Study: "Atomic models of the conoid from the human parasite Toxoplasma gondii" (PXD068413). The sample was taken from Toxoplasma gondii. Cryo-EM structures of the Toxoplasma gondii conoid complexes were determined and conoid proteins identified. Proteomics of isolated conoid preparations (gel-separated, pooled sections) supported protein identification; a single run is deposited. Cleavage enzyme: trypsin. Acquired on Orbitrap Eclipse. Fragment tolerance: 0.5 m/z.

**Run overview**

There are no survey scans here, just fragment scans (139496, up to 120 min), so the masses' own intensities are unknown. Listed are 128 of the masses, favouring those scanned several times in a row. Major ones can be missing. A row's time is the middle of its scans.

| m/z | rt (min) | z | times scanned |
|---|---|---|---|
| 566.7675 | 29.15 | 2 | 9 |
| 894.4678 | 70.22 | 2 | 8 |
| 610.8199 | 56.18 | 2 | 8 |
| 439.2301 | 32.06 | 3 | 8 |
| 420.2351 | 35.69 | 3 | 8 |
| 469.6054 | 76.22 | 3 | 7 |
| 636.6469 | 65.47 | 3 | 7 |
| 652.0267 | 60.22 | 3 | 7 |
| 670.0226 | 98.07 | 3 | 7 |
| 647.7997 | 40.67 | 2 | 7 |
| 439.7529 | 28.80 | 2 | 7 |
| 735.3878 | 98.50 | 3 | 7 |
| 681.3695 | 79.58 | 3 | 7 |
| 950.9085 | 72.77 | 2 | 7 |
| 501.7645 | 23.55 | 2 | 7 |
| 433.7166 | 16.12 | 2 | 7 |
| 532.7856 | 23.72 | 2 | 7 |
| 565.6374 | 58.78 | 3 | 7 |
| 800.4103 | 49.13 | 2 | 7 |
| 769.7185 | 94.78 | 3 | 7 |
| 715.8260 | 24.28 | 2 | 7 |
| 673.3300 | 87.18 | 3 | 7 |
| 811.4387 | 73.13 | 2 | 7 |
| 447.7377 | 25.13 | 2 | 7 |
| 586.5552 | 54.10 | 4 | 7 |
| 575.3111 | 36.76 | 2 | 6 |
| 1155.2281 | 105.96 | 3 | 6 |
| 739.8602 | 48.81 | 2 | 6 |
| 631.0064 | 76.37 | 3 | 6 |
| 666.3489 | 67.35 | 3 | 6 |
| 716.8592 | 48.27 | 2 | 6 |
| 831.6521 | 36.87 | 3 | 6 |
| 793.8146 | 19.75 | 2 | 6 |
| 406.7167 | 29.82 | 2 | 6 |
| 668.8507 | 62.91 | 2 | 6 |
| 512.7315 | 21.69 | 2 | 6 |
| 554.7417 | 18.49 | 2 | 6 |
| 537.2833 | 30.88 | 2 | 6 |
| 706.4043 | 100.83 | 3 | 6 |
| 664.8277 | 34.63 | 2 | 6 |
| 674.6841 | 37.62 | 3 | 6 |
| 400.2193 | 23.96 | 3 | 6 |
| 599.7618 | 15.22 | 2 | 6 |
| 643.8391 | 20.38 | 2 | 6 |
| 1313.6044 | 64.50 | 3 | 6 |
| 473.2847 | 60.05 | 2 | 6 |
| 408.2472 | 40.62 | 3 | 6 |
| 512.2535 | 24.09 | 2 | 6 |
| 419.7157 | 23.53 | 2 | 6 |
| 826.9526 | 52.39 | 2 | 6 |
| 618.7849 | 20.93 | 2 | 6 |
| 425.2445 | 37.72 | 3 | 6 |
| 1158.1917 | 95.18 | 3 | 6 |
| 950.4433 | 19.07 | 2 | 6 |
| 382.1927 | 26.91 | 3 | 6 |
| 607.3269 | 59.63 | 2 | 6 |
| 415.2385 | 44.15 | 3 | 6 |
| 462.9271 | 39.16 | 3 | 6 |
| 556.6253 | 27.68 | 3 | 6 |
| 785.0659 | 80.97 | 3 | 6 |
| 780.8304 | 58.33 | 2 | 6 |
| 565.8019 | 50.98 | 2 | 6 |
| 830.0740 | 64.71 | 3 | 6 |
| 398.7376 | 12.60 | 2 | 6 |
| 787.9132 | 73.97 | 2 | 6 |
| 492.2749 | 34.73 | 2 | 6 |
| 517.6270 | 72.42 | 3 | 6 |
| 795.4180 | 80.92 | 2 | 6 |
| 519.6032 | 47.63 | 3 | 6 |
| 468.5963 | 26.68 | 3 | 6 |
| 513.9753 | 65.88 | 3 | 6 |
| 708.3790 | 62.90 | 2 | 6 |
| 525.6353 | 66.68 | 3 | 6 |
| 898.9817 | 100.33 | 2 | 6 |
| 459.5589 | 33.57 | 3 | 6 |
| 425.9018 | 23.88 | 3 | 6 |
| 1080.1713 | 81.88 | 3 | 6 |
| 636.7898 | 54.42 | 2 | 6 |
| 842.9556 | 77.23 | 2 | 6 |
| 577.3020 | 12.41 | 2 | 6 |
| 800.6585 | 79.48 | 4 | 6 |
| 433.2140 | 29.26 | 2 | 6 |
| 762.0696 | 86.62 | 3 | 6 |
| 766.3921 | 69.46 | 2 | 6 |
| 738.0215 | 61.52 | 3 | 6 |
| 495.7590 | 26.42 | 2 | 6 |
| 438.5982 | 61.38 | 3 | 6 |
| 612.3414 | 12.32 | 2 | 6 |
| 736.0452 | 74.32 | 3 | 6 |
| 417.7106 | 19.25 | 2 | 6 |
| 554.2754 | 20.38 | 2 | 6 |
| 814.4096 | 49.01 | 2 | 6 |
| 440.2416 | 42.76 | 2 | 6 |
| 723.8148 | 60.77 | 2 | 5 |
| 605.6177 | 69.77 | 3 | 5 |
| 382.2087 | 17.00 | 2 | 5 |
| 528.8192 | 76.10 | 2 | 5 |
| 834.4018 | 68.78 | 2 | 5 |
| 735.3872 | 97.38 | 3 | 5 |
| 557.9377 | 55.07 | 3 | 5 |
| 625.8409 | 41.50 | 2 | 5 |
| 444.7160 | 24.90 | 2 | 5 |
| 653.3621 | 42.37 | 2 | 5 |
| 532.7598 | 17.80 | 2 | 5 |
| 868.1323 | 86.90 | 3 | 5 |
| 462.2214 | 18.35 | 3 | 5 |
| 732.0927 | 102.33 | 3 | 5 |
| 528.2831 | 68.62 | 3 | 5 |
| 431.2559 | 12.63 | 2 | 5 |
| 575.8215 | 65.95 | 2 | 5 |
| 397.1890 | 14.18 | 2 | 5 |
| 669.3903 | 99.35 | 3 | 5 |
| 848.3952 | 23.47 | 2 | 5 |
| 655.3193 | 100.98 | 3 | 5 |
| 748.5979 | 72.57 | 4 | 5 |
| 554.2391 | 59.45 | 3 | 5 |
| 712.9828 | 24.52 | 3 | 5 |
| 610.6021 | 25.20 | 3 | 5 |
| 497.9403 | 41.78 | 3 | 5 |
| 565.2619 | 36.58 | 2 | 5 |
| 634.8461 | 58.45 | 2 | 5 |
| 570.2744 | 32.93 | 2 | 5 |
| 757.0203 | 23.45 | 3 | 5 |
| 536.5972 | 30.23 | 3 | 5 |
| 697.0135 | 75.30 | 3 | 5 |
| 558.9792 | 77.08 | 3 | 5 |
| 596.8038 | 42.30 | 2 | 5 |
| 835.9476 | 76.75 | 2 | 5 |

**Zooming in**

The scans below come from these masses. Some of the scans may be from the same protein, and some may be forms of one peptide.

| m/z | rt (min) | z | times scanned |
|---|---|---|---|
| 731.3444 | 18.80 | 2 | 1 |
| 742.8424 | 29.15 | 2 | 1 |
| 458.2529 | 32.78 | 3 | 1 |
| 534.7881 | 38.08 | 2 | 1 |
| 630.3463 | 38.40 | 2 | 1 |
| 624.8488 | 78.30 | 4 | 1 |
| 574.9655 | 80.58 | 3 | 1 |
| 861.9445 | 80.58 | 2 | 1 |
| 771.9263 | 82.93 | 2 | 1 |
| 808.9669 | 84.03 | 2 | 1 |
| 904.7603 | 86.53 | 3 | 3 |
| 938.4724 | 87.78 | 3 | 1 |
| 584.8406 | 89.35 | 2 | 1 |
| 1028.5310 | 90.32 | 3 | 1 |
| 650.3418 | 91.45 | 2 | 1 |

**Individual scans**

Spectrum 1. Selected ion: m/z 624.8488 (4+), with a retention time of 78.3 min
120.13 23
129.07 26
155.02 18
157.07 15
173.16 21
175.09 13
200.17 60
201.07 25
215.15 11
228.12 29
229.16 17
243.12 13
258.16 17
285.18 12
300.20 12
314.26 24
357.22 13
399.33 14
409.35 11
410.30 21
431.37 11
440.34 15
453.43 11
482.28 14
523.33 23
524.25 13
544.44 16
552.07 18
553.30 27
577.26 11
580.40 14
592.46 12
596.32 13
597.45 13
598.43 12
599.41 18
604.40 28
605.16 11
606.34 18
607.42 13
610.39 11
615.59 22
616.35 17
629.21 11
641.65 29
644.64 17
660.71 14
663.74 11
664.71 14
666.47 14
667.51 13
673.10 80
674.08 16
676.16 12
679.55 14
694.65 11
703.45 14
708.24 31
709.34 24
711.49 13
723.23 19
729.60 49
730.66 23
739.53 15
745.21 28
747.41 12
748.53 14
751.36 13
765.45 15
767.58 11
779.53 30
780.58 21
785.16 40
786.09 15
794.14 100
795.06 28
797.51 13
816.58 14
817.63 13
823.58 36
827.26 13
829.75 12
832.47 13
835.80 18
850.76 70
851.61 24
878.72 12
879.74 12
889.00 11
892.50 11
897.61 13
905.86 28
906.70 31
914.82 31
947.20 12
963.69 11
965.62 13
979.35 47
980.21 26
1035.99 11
Peak labels:
m/z 129.07: b2
m/z 175.09: y1
m/z 200.17: b3
m/z 285.18: y2-H2O or a4
m/z 440.34: y3
m/z 553.30: y4
m/z 644.64: y11++
m/z 666.47: y5
m/z 673.10: y12++
m/z 729.60: y13++
m/z 765.45: y6
m/z 794.14: y14++
m/z 797.51: b8
m/z 850.76: y15++
m/z 878.72: y7
m/z 892.50: b9-H2O
m/z 914.82: y16++
m/z 965.62: y8
m/z 979.35: y17++
Leading candidate: GAALNLEQIEIGGQHSLVLLHQR (prob. 0.99)
Source protein: Myosin head (Motor domain) domain-containing protein (TGME49_291020, S8F3J9)

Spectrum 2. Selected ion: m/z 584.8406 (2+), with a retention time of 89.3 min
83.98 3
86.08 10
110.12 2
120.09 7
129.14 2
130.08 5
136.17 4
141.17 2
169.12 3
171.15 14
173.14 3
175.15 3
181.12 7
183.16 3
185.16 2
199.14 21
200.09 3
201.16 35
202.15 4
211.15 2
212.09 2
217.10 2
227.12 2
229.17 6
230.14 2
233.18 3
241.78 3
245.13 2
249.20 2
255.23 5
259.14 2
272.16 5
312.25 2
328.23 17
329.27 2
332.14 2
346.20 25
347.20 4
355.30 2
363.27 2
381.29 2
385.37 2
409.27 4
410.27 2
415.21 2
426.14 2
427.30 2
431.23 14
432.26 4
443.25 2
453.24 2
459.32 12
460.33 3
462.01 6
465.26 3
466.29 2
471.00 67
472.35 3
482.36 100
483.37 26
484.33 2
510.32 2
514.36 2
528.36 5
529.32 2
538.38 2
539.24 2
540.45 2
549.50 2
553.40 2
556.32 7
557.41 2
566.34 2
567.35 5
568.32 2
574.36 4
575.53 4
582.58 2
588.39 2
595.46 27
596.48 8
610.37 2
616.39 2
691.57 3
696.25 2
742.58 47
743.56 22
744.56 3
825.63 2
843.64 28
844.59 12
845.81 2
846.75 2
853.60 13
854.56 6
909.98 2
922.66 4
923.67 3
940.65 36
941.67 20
Peak labels:
m/z 86.08: immonium L/I
m/z 120.09: immonium F
m/z 175.15: y1
m/z 201.16: a2
m/z 211.15: b2-H2O
m/z 229.17: b2
m/z 255.23: y2-NH3
m/z 272.16: y2
m/z 385.37: y3
m/z 409.27: b4-H2O
m/z 427.30: b4
m/z 471.00: y8++
m/z 482.36: y4
m/z 483.37: y4 13C
m/z 556.32: b5-H2O
m/z 557.41: b5-H2O 13C
m/z 574.36: b5
m/z 595.46: y5
m/z 596.48: y5 13C
m/z 742.58: y6
m/z 743.56: y6 13C
m/z 843.64: y7
m/z 844.59: y7 13C
m/z 922.66: y8-H2O
m/z 940.65: y8
m/z 941.67: y8 13C
Leading candidate: DLPTFIPLPR (prob. 0.99)
Source protein: Myosin head (Motor domain) domain-containing protein (TGME49_291020, S8F3J9)

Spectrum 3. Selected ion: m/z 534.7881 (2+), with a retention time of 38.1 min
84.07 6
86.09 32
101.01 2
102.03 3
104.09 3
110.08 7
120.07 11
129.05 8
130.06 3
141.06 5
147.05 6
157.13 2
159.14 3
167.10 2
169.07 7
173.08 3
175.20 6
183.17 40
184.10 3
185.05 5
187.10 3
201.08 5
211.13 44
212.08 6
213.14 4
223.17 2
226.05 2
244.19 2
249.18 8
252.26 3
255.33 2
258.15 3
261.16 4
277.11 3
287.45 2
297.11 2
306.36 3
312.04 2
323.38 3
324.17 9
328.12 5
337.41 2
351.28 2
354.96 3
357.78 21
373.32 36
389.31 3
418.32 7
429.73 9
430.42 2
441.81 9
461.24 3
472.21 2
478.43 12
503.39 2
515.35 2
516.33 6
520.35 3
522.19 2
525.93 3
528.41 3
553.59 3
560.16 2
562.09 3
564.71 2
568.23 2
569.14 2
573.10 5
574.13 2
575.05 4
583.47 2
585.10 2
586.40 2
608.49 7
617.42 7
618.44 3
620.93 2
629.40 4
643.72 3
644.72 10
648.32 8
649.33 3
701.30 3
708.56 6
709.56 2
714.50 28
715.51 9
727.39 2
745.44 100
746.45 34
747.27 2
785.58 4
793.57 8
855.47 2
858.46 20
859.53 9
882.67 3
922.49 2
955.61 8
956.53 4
Peak labels:
m/z 157.13: y1-H2O
m/z 175.20: y1
m/z 183.17: a2
m/z 211.13: b2
m/z 306.36: b3-H2O
m/z 324.17: b3
m/z 373.32: y7++
m/z 418.32: y4
m/z 429.73: y8++
m/z 478.43: y9++
m/z 515.35: y5-H2O
m/z 648.32: y6
m/z 649.33: y6 13C
m/z 727.39: y7-H2O
m/z 745.44: y7
m/z 746.45: y7 13C
m/z 858.46: y8
m/z 859.53: y8 13C
m/z 955.61: y9
m/z 956.53: y9 13C
Leading candidate: LPLPDDATAR (prob. 0.99)
Source protein: Myosin head (Motor domain) domain-containing protein (TGME49_291020, S8F3J9)

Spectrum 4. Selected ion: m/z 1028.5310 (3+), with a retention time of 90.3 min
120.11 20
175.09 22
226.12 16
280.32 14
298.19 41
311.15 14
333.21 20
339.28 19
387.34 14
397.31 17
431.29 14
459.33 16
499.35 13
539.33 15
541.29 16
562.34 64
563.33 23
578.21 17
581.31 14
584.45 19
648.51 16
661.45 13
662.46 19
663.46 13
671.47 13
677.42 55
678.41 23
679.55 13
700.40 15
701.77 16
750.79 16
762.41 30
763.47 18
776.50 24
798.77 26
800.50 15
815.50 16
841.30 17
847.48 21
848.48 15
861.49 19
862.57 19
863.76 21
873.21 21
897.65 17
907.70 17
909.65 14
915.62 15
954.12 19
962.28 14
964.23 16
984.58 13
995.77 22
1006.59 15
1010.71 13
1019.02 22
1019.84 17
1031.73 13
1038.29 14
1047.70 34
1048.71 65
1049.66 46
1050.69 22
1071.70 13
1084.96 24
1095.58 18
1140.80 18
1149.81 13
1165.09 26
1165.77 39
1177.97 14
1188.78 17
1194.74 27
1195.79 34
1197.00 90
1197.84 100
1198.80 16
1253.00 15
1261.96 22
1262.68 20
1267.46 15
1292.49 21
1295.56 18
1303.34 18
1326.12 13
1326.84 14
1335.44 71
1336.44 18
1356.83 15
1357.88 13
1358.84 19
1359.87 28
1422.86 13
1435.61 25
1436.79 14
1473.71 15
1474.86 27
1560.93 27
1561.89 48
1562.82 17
Peak labels:
m/z 120.11: immonium F
m/z 175.09: y1
m/z 298.19: b3-H2O
m/z 339.28: y7++
m/z 397.31: b4-H2O
m/z 562.34: y6 or b5
m/z 677.42: y7
m/z 678.41: y7 13C
m/z 776.50: y8
m/z 847.48: y9
m/z 907.70: y17++
m/z 1084.96: y20++
m/z 1197.00: y22++
m/z 1261.96: y23++ or b22++
m/z 1335.44: y24++
m/z 1356.83: y13
m/z 1435.61: y26++
Leading candidate: ITTVFEPQLIQSLKEQSFM(ox)AVN(deam)GSVGSR (prob. 0.70); else anything else (prob. 0.30)
Source protein: Myosin head (Motor domain) domain-containing protein (TGME49_291020, S8F3J9), if the peptide is right

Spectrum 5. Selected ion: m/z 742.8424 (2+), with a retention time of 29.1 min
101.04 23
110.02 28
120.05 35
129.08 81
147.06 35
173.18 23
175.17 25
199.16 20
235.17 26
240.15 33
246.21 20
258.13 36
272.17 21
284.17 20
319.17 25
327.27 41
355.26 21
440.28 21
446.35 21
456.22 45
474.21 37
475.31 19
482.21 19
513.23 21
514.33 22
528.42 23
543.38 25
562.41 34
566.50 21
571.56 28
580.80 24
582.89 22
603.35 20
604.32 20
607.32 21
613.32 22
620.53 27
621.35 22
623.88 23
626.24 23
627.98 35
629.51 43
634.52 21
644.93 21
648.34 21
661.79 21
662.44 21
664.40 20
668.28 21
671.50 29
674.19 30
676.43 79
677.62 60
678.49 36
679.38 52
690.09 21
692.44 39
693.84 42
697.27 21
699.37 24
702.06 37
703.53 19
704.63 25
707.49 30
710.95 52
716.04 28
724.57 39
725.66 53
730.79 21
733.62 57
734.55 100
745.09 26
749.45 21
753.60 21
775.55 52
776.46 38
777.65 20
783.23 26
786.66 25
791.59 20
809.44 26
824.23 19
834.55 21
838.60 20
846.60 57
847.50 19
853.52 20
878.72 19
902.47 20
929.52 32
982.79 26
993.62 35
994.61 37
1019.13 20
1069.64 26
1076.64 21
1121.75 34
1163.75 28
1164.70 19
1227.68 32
Peak labels:
m/z 120.05: immonium F
m/z 175.17: y1
m/z 240.15: b2-H2O
m/z 258.13: b2
m/z 319.17: y3
m/z 327.27: b3-H2O
m/z 474.21: b4-H2O
m/z 562.41: y6
m/z 676.43: y7
m/z 692.44: b6-H2O
m/z 733.62: prec-H2O++
m/z 775.55: y8
m/z 809.44: b7
m/z 846.60: y9
m/z 847.50: y9 13C
m/z 993.62: y10
m/z 1227.68: y12
Leading candidate: EQSFM(ox)AVNGSVGSR (prob. 0.99)
Source protein: Myosin head (Motor domain) domain-containing protein (TGME49_291020, S8F3J9)

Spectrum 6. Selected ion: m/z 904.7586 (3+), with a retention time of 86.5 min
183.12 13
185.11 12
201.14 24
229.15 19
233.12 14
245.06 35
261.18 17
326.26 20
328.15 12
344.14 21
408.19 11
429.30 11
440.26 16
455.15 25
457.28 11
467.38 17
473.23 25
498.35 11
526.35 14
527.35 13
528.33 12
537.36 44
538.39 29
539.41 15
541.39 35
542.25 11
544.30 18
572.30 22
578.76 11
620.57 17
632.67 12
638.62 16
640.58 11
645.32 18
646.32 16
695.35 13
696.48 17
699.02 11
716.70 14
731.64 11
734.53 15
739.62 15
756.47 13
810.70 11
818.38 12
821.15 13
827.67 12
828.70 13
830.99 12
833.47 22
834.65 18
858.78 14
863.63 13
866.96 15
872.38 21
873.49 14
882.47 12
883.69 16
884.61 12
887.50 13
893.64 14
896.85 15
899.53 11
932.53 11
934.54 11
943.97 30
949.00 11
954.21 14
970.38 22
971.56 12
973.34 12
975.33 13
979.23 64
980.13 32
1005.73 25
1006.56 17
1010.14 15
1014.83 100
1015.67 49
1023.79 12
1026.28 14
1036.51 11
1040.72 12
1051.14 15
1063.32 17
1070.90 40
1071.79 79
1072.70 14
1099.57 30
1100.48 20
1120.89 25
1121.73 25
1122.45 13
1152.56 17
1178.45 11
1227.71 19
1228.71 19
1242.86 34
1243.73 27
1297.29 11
Peak labels:
m/z 201.14: a2
m/z 229.15: b2
m/z 344.14: b3
m/z 473.23: b4
m/z 544.30: a5
m/z 572.30: b5
m/z 695.35: y6
m/z 756.47: b7
m/z 970.38: y8
m/z 971.56: y8 13C
m/z 979.23: y17++
m/z 1014.83: y18++
m/z 1070.90: y19++
m/z 1099.57: y9
m/z 1100.48: y9 13C
m/z 1227.71: y10
m/z 1242.86: y22++
Leading candidate: EVDEVIAATESEVLKEQFSC(cam)TGDR (prob. 0.98)
Source protein: Myosin head (Motor domain) domain-containing protein (TGME49_291020, S8F3J9)

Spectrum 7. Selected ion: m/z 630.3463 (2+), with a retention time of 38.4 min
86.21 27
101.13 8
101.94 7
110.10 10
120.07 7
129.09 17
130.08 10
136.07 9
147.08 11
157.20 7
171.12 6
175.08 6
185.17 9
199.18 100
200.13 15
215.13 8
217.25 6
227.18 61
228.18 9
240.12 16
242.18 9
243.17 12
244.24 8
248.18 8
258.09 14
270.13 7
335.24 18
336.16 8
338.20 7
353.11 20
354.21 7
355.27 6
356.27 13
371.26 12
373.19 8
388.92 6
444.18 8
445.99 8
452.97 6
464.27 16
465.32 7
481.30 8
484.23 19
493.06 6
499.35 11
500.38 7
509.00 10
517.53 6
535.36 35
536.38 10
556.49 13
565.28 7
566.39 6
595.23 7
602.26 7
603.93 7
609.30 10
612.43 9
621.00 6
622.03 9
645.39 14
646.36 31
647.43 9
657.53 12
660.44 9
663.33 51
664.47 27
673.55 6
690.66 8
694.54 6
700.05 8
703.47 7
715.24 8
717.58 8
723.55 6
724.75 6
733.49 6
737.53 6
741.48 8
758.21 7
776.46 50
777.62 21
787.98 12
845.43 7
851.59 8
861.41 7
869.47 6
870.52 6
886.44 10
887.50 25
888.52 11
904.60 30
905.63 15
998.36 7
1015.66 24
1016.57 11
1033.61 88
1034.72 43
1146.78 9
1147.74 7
Peak labels:
m/z 129.09: y1-H2O
m/z 147.08: y1
m/z 199.18: a2
m/z 227.18: b2
m/z 248.18: y2
m/z 335.24: y3
m/z 338.20: b3-H2O
m/z 356.27: b3
m/z 388.92: y7++
m/z 452.97: y8++
m/z 464.27: y4
m/z 484.23: b4
m/z 535.36: y5
m/z 536.38: y5 13C
m/z 645.39: y6-H2O
m/z 646.36: y6-NH3
m/z 647.43: y6-NH3 13C
m/z 663.33: y6
m/z 664.47: y6 13C
m/z 776.46: y7
m/z 777.62: y7 13C
m/z 887.50: y8-NH3
m/z 888.52: y8-NH3 13C
m/z 904.60: y8
m/z 905.63: y8 13C
m/z 1033.61: y9
m/z 1034.72: y9 13C
m/z 1146.78: y10
m/z 1147.74: y10 13C
Leading candidate: LLEQIQAESTK (prob. 0.99)
Source protein: Myosin head (Motor domain) domain-containing protein (TGME49_291020, S8F3J9)

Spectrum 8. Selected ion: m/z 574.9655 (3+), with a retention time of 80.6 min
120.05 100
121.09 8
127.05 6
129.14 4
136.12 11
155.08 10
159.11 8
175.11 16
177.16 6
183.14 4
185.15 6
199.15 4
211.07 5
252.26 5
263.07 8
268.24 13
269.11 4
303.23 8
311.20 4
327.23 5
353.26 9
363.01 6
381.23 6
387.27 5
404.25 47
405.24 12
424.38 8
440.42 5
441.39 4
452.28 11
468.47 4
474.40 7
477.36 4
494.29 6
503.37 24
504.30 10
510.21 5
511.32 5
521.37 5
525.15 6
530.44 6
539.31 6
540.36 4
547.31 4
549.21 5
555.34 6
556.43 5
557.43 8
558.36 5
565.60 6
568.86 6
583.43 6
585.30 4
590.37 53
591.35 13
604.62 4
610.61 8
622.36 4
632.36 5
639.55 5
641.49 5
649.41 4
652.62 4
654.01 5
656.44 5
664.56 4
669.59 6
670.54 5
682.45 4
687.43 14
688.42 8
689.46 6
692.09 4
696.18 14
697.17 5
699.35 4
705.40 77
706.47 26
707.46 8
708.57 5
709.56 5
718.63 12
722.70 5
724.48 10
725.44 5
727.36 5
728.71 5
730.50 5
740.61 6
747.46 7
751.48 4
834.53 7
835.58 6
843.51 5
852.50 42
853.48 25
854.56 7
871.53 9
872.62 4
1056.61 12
Peak labels:
m/z 120.05: immonium F
m/z 155.08: b2
m/z 175.11: y1
m/z 268.24: b3
m/z 303.23: y2
m/z 353.26: a4 or y6++
m/z 381.23: b4
m/z 387.27: y3-NH3
m/z 404.25: y3
m/z 405.24: y3 13C
m/z 424.38: a5
m/z 452.28: b5
m/z 503.37: y4
m/z 504.30: y4 13C
m/z 521.37: b6-H2O
m/z 539.31: b6
m/z 590.37: y5
m/z 591.35: y5 13C
m/z 649.41: b7-H2O
m/z 687.43: y6-H2O
m/z 705.40: y6
m/z 724.48: b8
m/z 725.44: b8 13C
m/z 852.50: y7
m/z 853.48: y7 13C
m/z 871.53: b9
m/z 872.62: b9 13C
m/z 1056.61: y9
Leading candidate: GPLLASQGFFDSVTQR (prob. 0.99)
Source protein: Myosin head (Motor domain) domain-containing protein (TGME49_291020, S8F3J9)

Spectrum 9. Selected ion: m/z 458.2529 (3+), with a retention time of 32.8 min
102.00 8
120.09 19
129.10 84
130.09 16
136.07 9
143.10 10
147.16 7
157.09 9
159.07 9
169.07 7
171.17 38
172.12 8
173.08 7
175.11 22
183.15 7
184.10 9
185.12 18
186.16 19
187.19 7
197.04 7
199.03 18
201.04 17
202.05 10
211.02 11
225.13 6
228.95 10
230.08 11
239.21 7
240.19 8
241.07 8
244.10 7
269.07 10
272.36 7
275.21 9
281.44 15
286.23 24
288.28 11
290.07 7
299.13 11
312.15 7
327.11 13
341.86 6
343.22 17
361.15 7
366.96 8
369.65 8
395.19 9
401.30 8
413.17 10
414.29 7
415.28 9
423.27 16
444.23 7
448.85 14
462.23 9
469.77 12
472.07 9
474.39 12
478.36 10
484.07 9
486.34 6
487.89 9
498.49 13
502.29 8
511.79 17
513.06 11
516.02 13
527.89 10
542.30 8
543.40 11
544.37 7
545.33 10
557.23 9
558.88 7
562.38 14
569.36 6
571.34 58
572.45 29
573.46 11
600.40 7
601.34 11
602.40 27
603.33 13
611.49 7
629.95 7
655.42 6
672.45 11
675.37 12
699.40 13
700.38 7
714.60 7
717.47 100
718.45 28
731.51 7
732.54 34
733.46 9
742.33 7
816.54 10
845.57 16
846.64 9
Peak labels:
m/z 129.10: y1-H2O
m/z 147.16: y1
m/z 230.08: b2
m/z 275.21: y2
m/z 343.22: b3
m/z 366.96: y7++
m/z 423.27: y8++
m/z 516.02: y10++
m/z 562.38: y5
m/z 629.95: y12++
m/z 675.37: y6
m/z 732.54: y7
m/z 733.46: y7 13C
m/z 845.57: y8
m/z 846.64: y8 13C
Leading candidate: NDLGQLGLGTEKK (prob. 0.98)
Source protein: Myosin head (Motor domain) domain-containing protein (TGME49_291020, S8F3J9)

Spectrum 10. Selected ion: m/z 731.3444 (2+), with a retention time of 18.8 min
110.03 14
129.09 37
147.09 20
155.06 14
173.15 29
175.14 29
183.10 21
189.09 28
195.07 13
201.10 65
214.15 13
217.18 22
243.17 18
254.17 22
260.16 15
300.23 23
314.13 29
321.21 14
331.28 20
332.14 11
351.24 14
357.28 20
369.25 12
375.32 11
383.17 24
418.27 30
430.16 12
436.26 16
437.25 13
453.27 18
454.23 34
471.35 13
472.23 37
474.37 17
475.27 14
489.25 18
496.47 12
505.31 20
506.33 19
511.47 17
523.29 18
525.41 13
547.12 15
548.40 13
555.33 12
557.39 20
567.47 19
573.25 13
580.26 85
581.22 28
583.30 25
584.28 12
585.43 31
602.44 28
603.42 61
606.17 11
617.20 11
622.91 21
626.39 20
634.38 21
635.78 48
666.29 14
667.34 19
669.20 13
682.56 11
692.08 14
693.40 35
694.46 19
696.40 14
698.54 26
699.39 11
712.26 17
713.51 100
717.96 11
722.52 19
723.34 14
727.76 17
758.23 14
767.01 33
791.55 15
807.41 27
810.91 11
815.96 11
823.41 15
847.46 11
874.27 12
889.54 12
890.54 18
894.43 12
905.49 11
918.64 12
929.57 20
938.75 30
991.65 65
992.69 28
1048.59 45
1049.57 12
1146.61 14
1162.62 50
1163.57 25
Peak labels:
m/z 129.09: y1-H2O
m/z 147.09: y1
m/z 173.15: a2
m/z 183.10: b2-H2O
m/z 201.10: b2
m/z 217.18: y2-NH3
m/z 300.23: b3
m/z 321.21: y3
m/z 418.27: y4-H2O
m/z 436.26: y4
m/z 453.27: b5-H2O
m/z 454.23: b5-NH3
m/z 471.35: b5
m/z 496.47: y10++
m/z 505.31: y5-H2O
m/z 523.29: y5
m/z 580.26: y6
m/z 581.22: y6 13C
m/z 693.40: y7
m/z 694.46: y7 13C
m/z 722.52: prec-H2O++
m/z 807.41: y8
m/z 894.43: y9
m/z 991.65: y10
m/z 992.69: y10 13C
m/z 1048.59: y11
m/z 1049.57: y11 13C
m/z 1162.62: y12
m/z 1163.57: y12 13C
Leading candidate: EAVNGPSNLGSDSSK (prob. 0.99)
Source protein: Myosin head (Motor domain) domain-containing protein (TGME49_291020, S8F3J9)

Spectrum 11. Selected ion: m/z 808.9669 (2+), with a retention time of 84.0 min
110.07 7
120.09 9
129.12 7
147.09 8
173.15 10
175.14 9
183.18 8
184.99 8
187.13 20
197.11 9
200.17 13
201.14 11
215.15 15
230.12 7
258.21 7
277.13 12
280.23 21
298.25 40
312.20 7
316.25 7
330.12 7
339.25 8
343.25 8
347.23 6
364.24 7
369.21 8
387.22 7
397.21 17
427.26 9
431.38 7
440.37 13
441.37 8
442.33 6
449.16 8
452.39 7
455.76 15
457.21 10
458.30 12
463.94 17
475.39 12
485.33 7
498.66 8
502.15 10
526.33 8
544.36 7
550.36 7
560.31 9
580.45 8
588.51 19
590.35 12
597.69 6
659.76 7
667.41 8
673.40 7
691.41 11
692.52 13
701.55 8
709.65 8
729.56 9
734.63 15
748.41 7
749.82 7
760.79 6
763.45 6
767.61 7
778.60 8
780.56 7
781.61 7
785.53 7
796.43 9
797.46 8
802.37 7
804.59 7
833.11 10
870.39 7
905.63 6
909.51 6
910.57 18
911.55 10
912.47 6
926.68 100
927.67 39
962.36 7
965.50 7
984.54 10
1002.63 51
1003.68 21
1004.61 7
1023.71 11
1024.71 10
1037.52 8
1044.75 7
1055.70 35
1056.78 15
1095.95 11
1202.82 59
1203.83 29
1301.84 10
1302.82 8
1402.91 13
Peak labels:
m/z 120.09: immonium F
m/z 129.12: y1-H2O
m/z 147.09: y1
m/z 187.13: a2
m/z 215.15: b2
m/z 298.25: b3-H2O
m/z 316.25: b3
m/z 347.23: y3
m/z 458.30: y4-NH3
m/z 463.94: y8++
m/z 475.39: y4
m/z 544.36: b5-H2O
m/z 588.51: y5
m/z 673.40: b6-H2O
m/z 691.41: b6
m/z 701.55: y6
m/z 926.68: y8
m/z 927.67: y8 13C
m/z 1055.70: y9
m/z 1056.78: y9 13C
m/z 1202.82: y10
m/z 1203.83: y10 13C
m/z 1301.84: y11
m/z 1302.82: y11 13C
m/z 1402.91: y12
Leading candidate: ITTVFEPQLIQSLK (prob. 0.99)
Source protein: Myosin head (Motor domain) domain-containing protein (TGME49_291020, S8F3J9)

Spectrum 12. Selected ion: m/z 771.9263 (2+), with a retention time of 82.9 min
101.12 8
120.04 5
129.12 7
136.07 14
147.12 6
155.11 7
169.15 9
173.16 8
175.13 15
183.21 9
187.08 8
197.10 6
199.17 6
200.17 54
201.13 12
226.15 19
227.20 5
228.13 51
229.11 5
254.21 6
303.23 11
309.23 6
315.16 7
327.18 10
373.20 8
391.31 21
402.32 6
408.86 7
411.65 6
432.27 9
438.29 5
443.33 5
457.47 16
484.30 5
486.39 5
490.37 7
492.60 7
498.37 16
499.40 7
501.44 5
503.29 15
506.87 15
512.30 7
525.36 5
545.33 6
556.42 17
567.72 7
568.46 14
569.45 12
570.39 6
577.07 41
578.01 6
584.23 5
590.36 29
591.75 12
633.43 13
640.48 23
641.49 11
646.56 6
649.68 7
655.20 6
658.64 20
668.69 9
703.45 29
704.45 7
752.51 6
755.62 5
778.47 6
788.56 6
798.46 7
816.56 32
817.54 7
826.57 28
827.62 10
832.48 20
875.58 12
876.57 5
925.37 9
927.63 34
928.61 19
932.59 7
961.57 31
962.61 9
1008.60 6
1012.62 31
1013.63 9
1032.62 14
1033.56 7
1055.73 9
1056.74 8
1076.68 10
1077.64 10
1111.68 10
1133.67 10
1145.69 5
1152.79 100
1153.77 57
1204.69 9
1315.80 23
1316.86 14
Peak labels:
m/z 136.07: immonium Y
m/z 175.13: y1
m/z 200.17: a2
m/z 228.13: b2
m/z 373.20: b3-H2O
m/z 391.31: b3
m/z 498.37: y4
m/z 499.40: y4 13C
m/z 569.45: y5
m/z 577.07: y10++
m/z 640.48: y6
m/z 641.49: y6 13C
m/z 658.64: y11++
m/z 826.57: y7
m/z 827.62: y7 13C
m/z 927.63: y8
m/z 928.61: y8 13C
m/z 1055.73: y9
m/z 1152.79: y10
m/z 1153.77: y10 13C
m/z 1315.80: y11
m/z 1316.86: y11 13C
Leading candidate: NIYPQTWAAPLLR (prob. 0.99)
Source protein: Myosin head (Motor domain) domain-containing protein (TGME49_291020, S8F3J9)

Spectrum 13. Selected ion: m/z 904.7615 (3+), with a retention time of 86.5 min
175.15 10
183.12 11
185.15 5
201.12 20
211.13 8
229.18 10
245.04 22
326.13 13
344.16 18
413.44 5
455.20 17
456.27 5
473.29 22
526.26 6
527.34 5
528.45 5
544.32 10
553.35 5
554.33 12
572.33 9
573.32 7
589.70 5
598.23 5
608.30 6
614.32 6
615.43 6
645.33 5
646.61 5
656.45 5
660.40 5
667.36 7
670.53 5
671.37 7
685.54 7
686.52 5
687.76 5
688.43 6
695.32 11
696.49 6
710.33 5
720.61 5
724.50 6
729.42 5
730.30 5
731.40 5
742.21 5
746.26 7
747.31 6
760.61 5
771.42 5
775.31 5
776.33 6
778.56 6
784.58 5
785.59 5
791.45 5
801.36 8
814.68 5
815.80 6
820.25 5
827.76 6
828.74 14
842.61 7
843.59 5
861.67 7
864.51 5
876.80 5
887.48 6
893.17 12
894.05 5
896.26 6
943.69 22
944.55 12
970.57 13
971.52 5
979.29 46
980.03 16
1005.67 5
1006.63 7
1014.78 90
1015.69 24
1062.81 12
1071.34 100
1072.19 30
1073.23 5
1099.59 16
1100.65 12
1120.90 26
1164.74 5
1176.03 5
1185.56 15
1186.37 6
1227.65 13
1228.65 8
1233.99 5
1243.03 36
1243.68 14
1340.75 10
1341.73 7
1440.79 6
Same precursor as scan 6 and at about the same time. Recurring here: scan 6's y6, y8, y9, y10, y17++, y18++, y19++ and y22++.
Peak labels:
m/z 175.15: y1
m/z 201.12: a2
m/z 229.18: b2
m/z 326.13: b3-H2O
m/z 344.16: b3
m/z 455.20: b4-H2O
m/z 456.27: b4-H2O 13C
m/z 473.29: b4
m/z 544.32: a5
m/z 554.33: b5-H2O
m/z 572.33: b5
m/z 608.30: y5
m/z 685.54: b6
m/z 695.32: y6
m/z 696.49: y6 13C
m/z 720.61: y12++
m/z 828.74: y14++
m/z 893.17: y15++
m/z 943.69: y16++
m/z 970.57: y8
m/z 971.52: y8 13C
m/z 979.29: y17++
m/z 1014.78: y18++
m/z 1071.34: y19++
m/z 1099.59: y9
m/z 1100.65: y9 13C
m/z 1120.90: y20++
m/z 1185.56: y21++
m/z 1227.65: y10
m/z 1228.65: y10 13C
m/z 1243.03: y22++
m/z 1340.75: y11
m/z 1341.73: y11 13C
Leading candidate: EVDEVIAATESEVLKEQFSC(cam)TGDR (prob. 0.99)
Source protein: Myosin head (Motor domain) domain-containing protein (TGME49_291020, S8F3J9)

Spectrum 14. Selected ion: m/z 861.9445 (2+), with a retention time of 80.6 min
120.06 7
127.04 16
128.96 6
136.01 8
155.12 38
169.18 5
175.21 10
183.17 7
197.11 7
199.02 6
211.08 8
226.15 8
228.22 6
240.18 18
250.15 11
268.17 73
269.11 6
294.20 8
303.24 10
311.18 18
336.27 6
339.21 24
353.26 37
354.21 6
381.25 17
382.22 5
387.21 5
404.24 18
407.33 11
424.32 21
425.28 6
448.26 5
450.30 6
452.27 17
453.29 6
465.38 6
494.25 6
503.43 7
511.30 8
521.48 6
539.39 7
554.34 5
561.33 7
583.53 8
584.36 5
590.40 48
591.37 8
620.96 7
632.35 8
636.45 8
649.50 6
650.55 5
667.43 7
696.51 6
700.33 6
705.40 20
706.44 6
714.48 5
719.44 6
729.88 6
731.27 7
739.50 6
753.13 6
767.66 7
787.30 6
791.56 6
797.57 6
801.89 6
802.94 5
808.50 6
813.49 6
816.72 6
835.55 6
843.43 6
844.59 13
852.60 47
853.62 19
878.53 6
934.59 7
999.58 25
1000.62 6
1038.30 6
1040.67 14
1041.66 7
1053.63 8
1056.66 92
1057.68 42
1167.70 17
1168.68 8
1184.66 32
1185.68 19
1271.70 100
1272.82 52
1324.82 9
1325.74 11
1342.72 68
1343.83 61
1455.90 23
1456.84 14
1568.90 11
The same neutral mass as scan 8, in a different charge state and at about the same time. Recurring here: scan 8's y1, y2, y3, y4, y5, y6, y7 and y9.
Peak labels:
m/z 120.06: immonium F
m/z 127.04: a2
m/z 155.12: b2
m/z 175.21: y1
m/z 240.18: a3
m/z 250.15: b3-H2O
m/z 268.17: b3
m/z 303.24: y2
m/z 353.26: a4
m/z 381.25: b4
m/z 382.22: b4 13C
m/z 387.21: y3-NH3
m/z 404.24: y3
m/z 424.32: a5
m/z 452.27: b5
m/z 453.29: b5 13C
m/z 503.43: y4
m/z 511.30: a6
m/z 521.48: b6-H2O
m/z 539.39: b6
m/z 590.40: y5
m/z 591.37: y5 13C
m/z 636.45: y11++
m/z 649.50: b7-H2O
m/z 667.43: b7
m/z 696.51: a8
m/z 705.40: y6
m/z 835.55: y7-NH3
m/z 852.60: y7
m/z 853.62: y7 13C
m/z 999.58: y8
m/z 1056.66: y9
m/z 1057.68: y9 13C
m/z 1167.70: y10-NH3
m/z 1168.68: y10-NH3 13C
m/z 1184.66: y10
m/z 1185.68: y10 13C
m/z 1271.70: y11
m/z 1272.82: y11 13C
m/z 1325.74: y12-NH3
m/z 1342.72: y12
m/z 1343.83: y12 13C
m/z 1455.90: y13
m/z 1456.84: y13 13C
m/z 1568.90: y14
Leading candidate: GPLLASQGFFDSVTQR (prob. 0.99)
Source protein: Myosin head (Motor domain) domain-containing protein (TGME49_291020, S8F3J9)

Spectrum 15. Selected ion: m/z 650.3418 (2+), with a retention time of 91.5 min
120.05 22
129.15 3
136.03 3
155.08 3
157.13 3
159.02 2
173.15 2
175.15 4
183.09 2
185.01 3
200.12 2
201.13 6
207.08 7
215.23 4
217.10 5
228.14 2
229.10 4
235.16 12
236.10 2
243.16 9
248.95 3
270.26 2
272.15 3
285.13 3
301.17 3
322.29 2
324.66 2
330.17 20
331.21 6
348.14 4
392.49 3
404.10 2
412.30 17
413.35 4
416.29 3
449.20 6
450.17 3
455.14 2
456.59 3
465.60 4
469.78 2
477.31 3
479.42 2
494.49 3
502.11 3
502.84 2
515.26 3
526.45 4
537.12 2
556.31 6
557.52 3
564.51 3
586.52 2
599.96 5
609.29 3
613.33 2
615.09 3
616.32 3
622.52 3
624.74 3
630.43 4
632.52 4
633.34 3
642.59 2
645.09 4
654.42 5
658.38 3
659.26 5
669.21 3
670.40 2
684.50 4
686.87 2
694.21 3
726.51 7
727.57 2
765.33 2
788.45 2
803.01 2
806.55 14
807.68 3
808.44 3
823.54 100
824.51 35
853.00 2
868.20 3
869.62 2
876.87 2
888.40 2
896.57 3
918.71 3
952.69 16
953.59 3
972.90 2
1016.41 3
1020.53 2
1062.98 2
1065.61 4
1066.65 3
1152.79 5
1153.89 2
Peak labels:
m/z 157.13: y1-H2O
m/z 175.15: y1
m/z 217.10: b2-H2O
m/z 235.16: b2
m/z 322.29: y2
m/z 330.17: b3-H2O
m/z 412.30: y7++
m/z 477.31: b4
m/z 613.33: b6-H2O
m/z 806.55: y7-NH3
m/z 807.68: y7-NH3 13C
m/z 823.54: y7
m/z 824.51: y7 13C
m/z 952.69: y8
m/z 953.59: y8 13C
m/z 1065.61: y9
m/z 1066.65: y9 13C
Leading candidate: FSLEPGLFSFR (prob. 0.99)
Source protein: Myosin head (Motor domain) domain-containing protein (TGME49_291020, S8F3J9)

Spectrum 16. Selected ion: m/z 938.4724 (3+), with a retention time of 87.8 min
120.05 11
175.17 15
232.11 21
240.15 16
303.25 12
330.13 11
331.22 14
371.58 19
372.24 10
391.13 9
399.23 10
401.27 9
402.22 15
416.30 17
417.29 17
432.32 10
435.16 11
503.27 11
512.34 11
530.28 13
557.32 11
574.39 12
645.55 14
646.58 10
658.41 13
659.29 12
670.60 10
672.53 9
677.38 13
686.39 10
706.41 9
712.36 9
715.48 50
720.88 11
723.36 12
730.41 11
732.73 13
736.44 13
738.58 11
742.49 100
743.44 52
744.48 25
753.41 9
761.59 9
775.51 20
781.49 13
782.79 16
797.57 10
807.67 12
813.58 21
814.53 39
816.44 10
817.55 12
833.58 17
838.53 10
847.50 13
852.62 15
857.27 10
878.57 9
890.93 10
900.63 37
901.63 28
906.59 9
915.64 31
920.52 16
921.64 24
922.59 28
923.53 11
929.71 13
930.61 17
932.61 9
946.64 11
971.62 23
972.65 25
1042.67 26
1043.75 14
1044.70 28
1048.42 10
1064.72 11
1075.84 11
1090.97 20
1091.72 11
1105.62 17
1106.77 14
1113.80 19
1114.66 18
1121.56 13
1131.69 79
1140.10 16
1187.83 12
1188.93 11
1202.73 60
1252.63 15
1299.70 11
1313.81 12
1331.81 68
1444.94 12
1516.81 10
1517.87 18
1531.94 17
Peak labels:
m/z 175.17: y1
m/z 232.11: b2
m/z 303.25: a3
m/z 331.22: b3
m/z 432.32: y4
m/z 503.27: y5
m/z 574.39: y6
m/z 645.55: y7
m/z 742.49: y8
m/z 743.44: y8 13C
m/z 753.41: a6
m/z 781.49: b6
m/z 807.67: b14++
m/z 813.58: y9
m/z 838.53: b7
m/z 900.63: y10
m/z 932.61: prec-H2O+++
m/z 971.62: y11
m/z 1042.67: y12
m/z 1043.75: y12 13C
m/z 1113.80: y13
m/z 1516.81: b13
Leading candidate: AC(cam)VYTWGVHLLTDPSAAASAPAAAVTGR (prob. 0.99)
Source protein: Myosin head (Motor domain) domain-containing protein (TGME49_291020, S8F3J9)

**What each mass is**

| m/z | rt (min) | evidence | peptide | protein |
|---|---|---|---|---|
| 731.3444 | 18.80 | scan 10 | EAVNGPSNLGSDSSK | Myosin head (Motor domain) domain-containing protein (S8F3J9) |
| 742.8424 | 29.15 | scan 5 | EQSFM(ox)AVNGSVGSR | Myosin head (Motor domain) domain-containing protein (S8F3J9) |
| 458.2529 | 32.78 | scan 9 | NDLGQLGLGTEKK | Myosin head (Motor domain) domain-containing protein (S8F3J9) |
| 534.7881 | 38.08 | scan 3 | LPLPDDATAR | Myosin head (Motor domain) domain-containing protein (S8F3J9) |
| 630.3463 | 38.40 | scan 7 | LLEQIQAESTK | Myosin head (Motor domain) domain-containing protein (S8F3J9) |
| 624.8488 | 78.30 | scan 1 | GAALNLEQIEIGGQHSLVLLHQR | Myosin head (Motor domain) domain-containing protein (S8F3J9) |
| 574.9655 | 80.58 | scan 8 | GPLLASQGFFDSVTQR | Myosin head (Motor domain) domain-containing protein (S8F3J9) |
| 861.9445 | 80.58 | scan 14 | GPLLASQGFFDSVTQR | Myosin head (Motor domain) domain-containing protein (S8F3J9) |
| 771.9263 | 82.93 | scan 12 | NIYPQTWAAPLLR | Myosin head (Motor domain) domain-containing protein (S8F3J9) |
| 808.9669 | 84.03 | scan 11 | ITTVFEPQLIQSLK | Myosin head (Motor domain) domain-containing protein (S8F3J9) |
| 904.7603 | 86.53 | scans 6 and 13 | EVDEVIAATESEVLKEQFSC(cam)TGDR | Myosin head (Motor domain) domain-containing protein (S8F3J9) |
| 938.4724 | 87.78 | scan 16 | AC(cam)VYTWGVHLLTDPSAAASAPAAAVTGR | Myosin head (Motor domain) domain-containing protein (S8F3J9) |
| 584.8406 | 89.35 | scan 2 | DLPTFIPLPR | Myosin head (Motor domain) domain-containing protein (S8F3J9) |
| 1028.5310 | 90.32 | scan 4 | ITTVFEPQLIQSLKEQSFM(ox)AVN(deam)GSVGSR (uncertain) | Myosin head (Motor domain) domain-containing protein (S8F3J9), if the peptide is right |
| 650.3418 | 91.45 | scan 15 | FSLEPGLFSFR | Myosin head (Motor domain) domain-containing protein (S8F3J9) |

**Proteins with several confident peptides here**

- Scans 1, 2, 3, 5, 6, 7, 8, 9, 10, 11, 12, 13, 14, 15 and 16: 13 peptides of Myosin head (Motor domain) domain-containing protein (TGME49_291020, S8F3J9). These scans cover residues 1806-1821, 1840-1863, 1874-1896, 2023-2050, 2087-2096, 2121-2133, 2137-2146, 2173-2200, 2337-2347, 2382-2405 and 2470-2484 of its 2484 residues. Scan 4 may belong here too.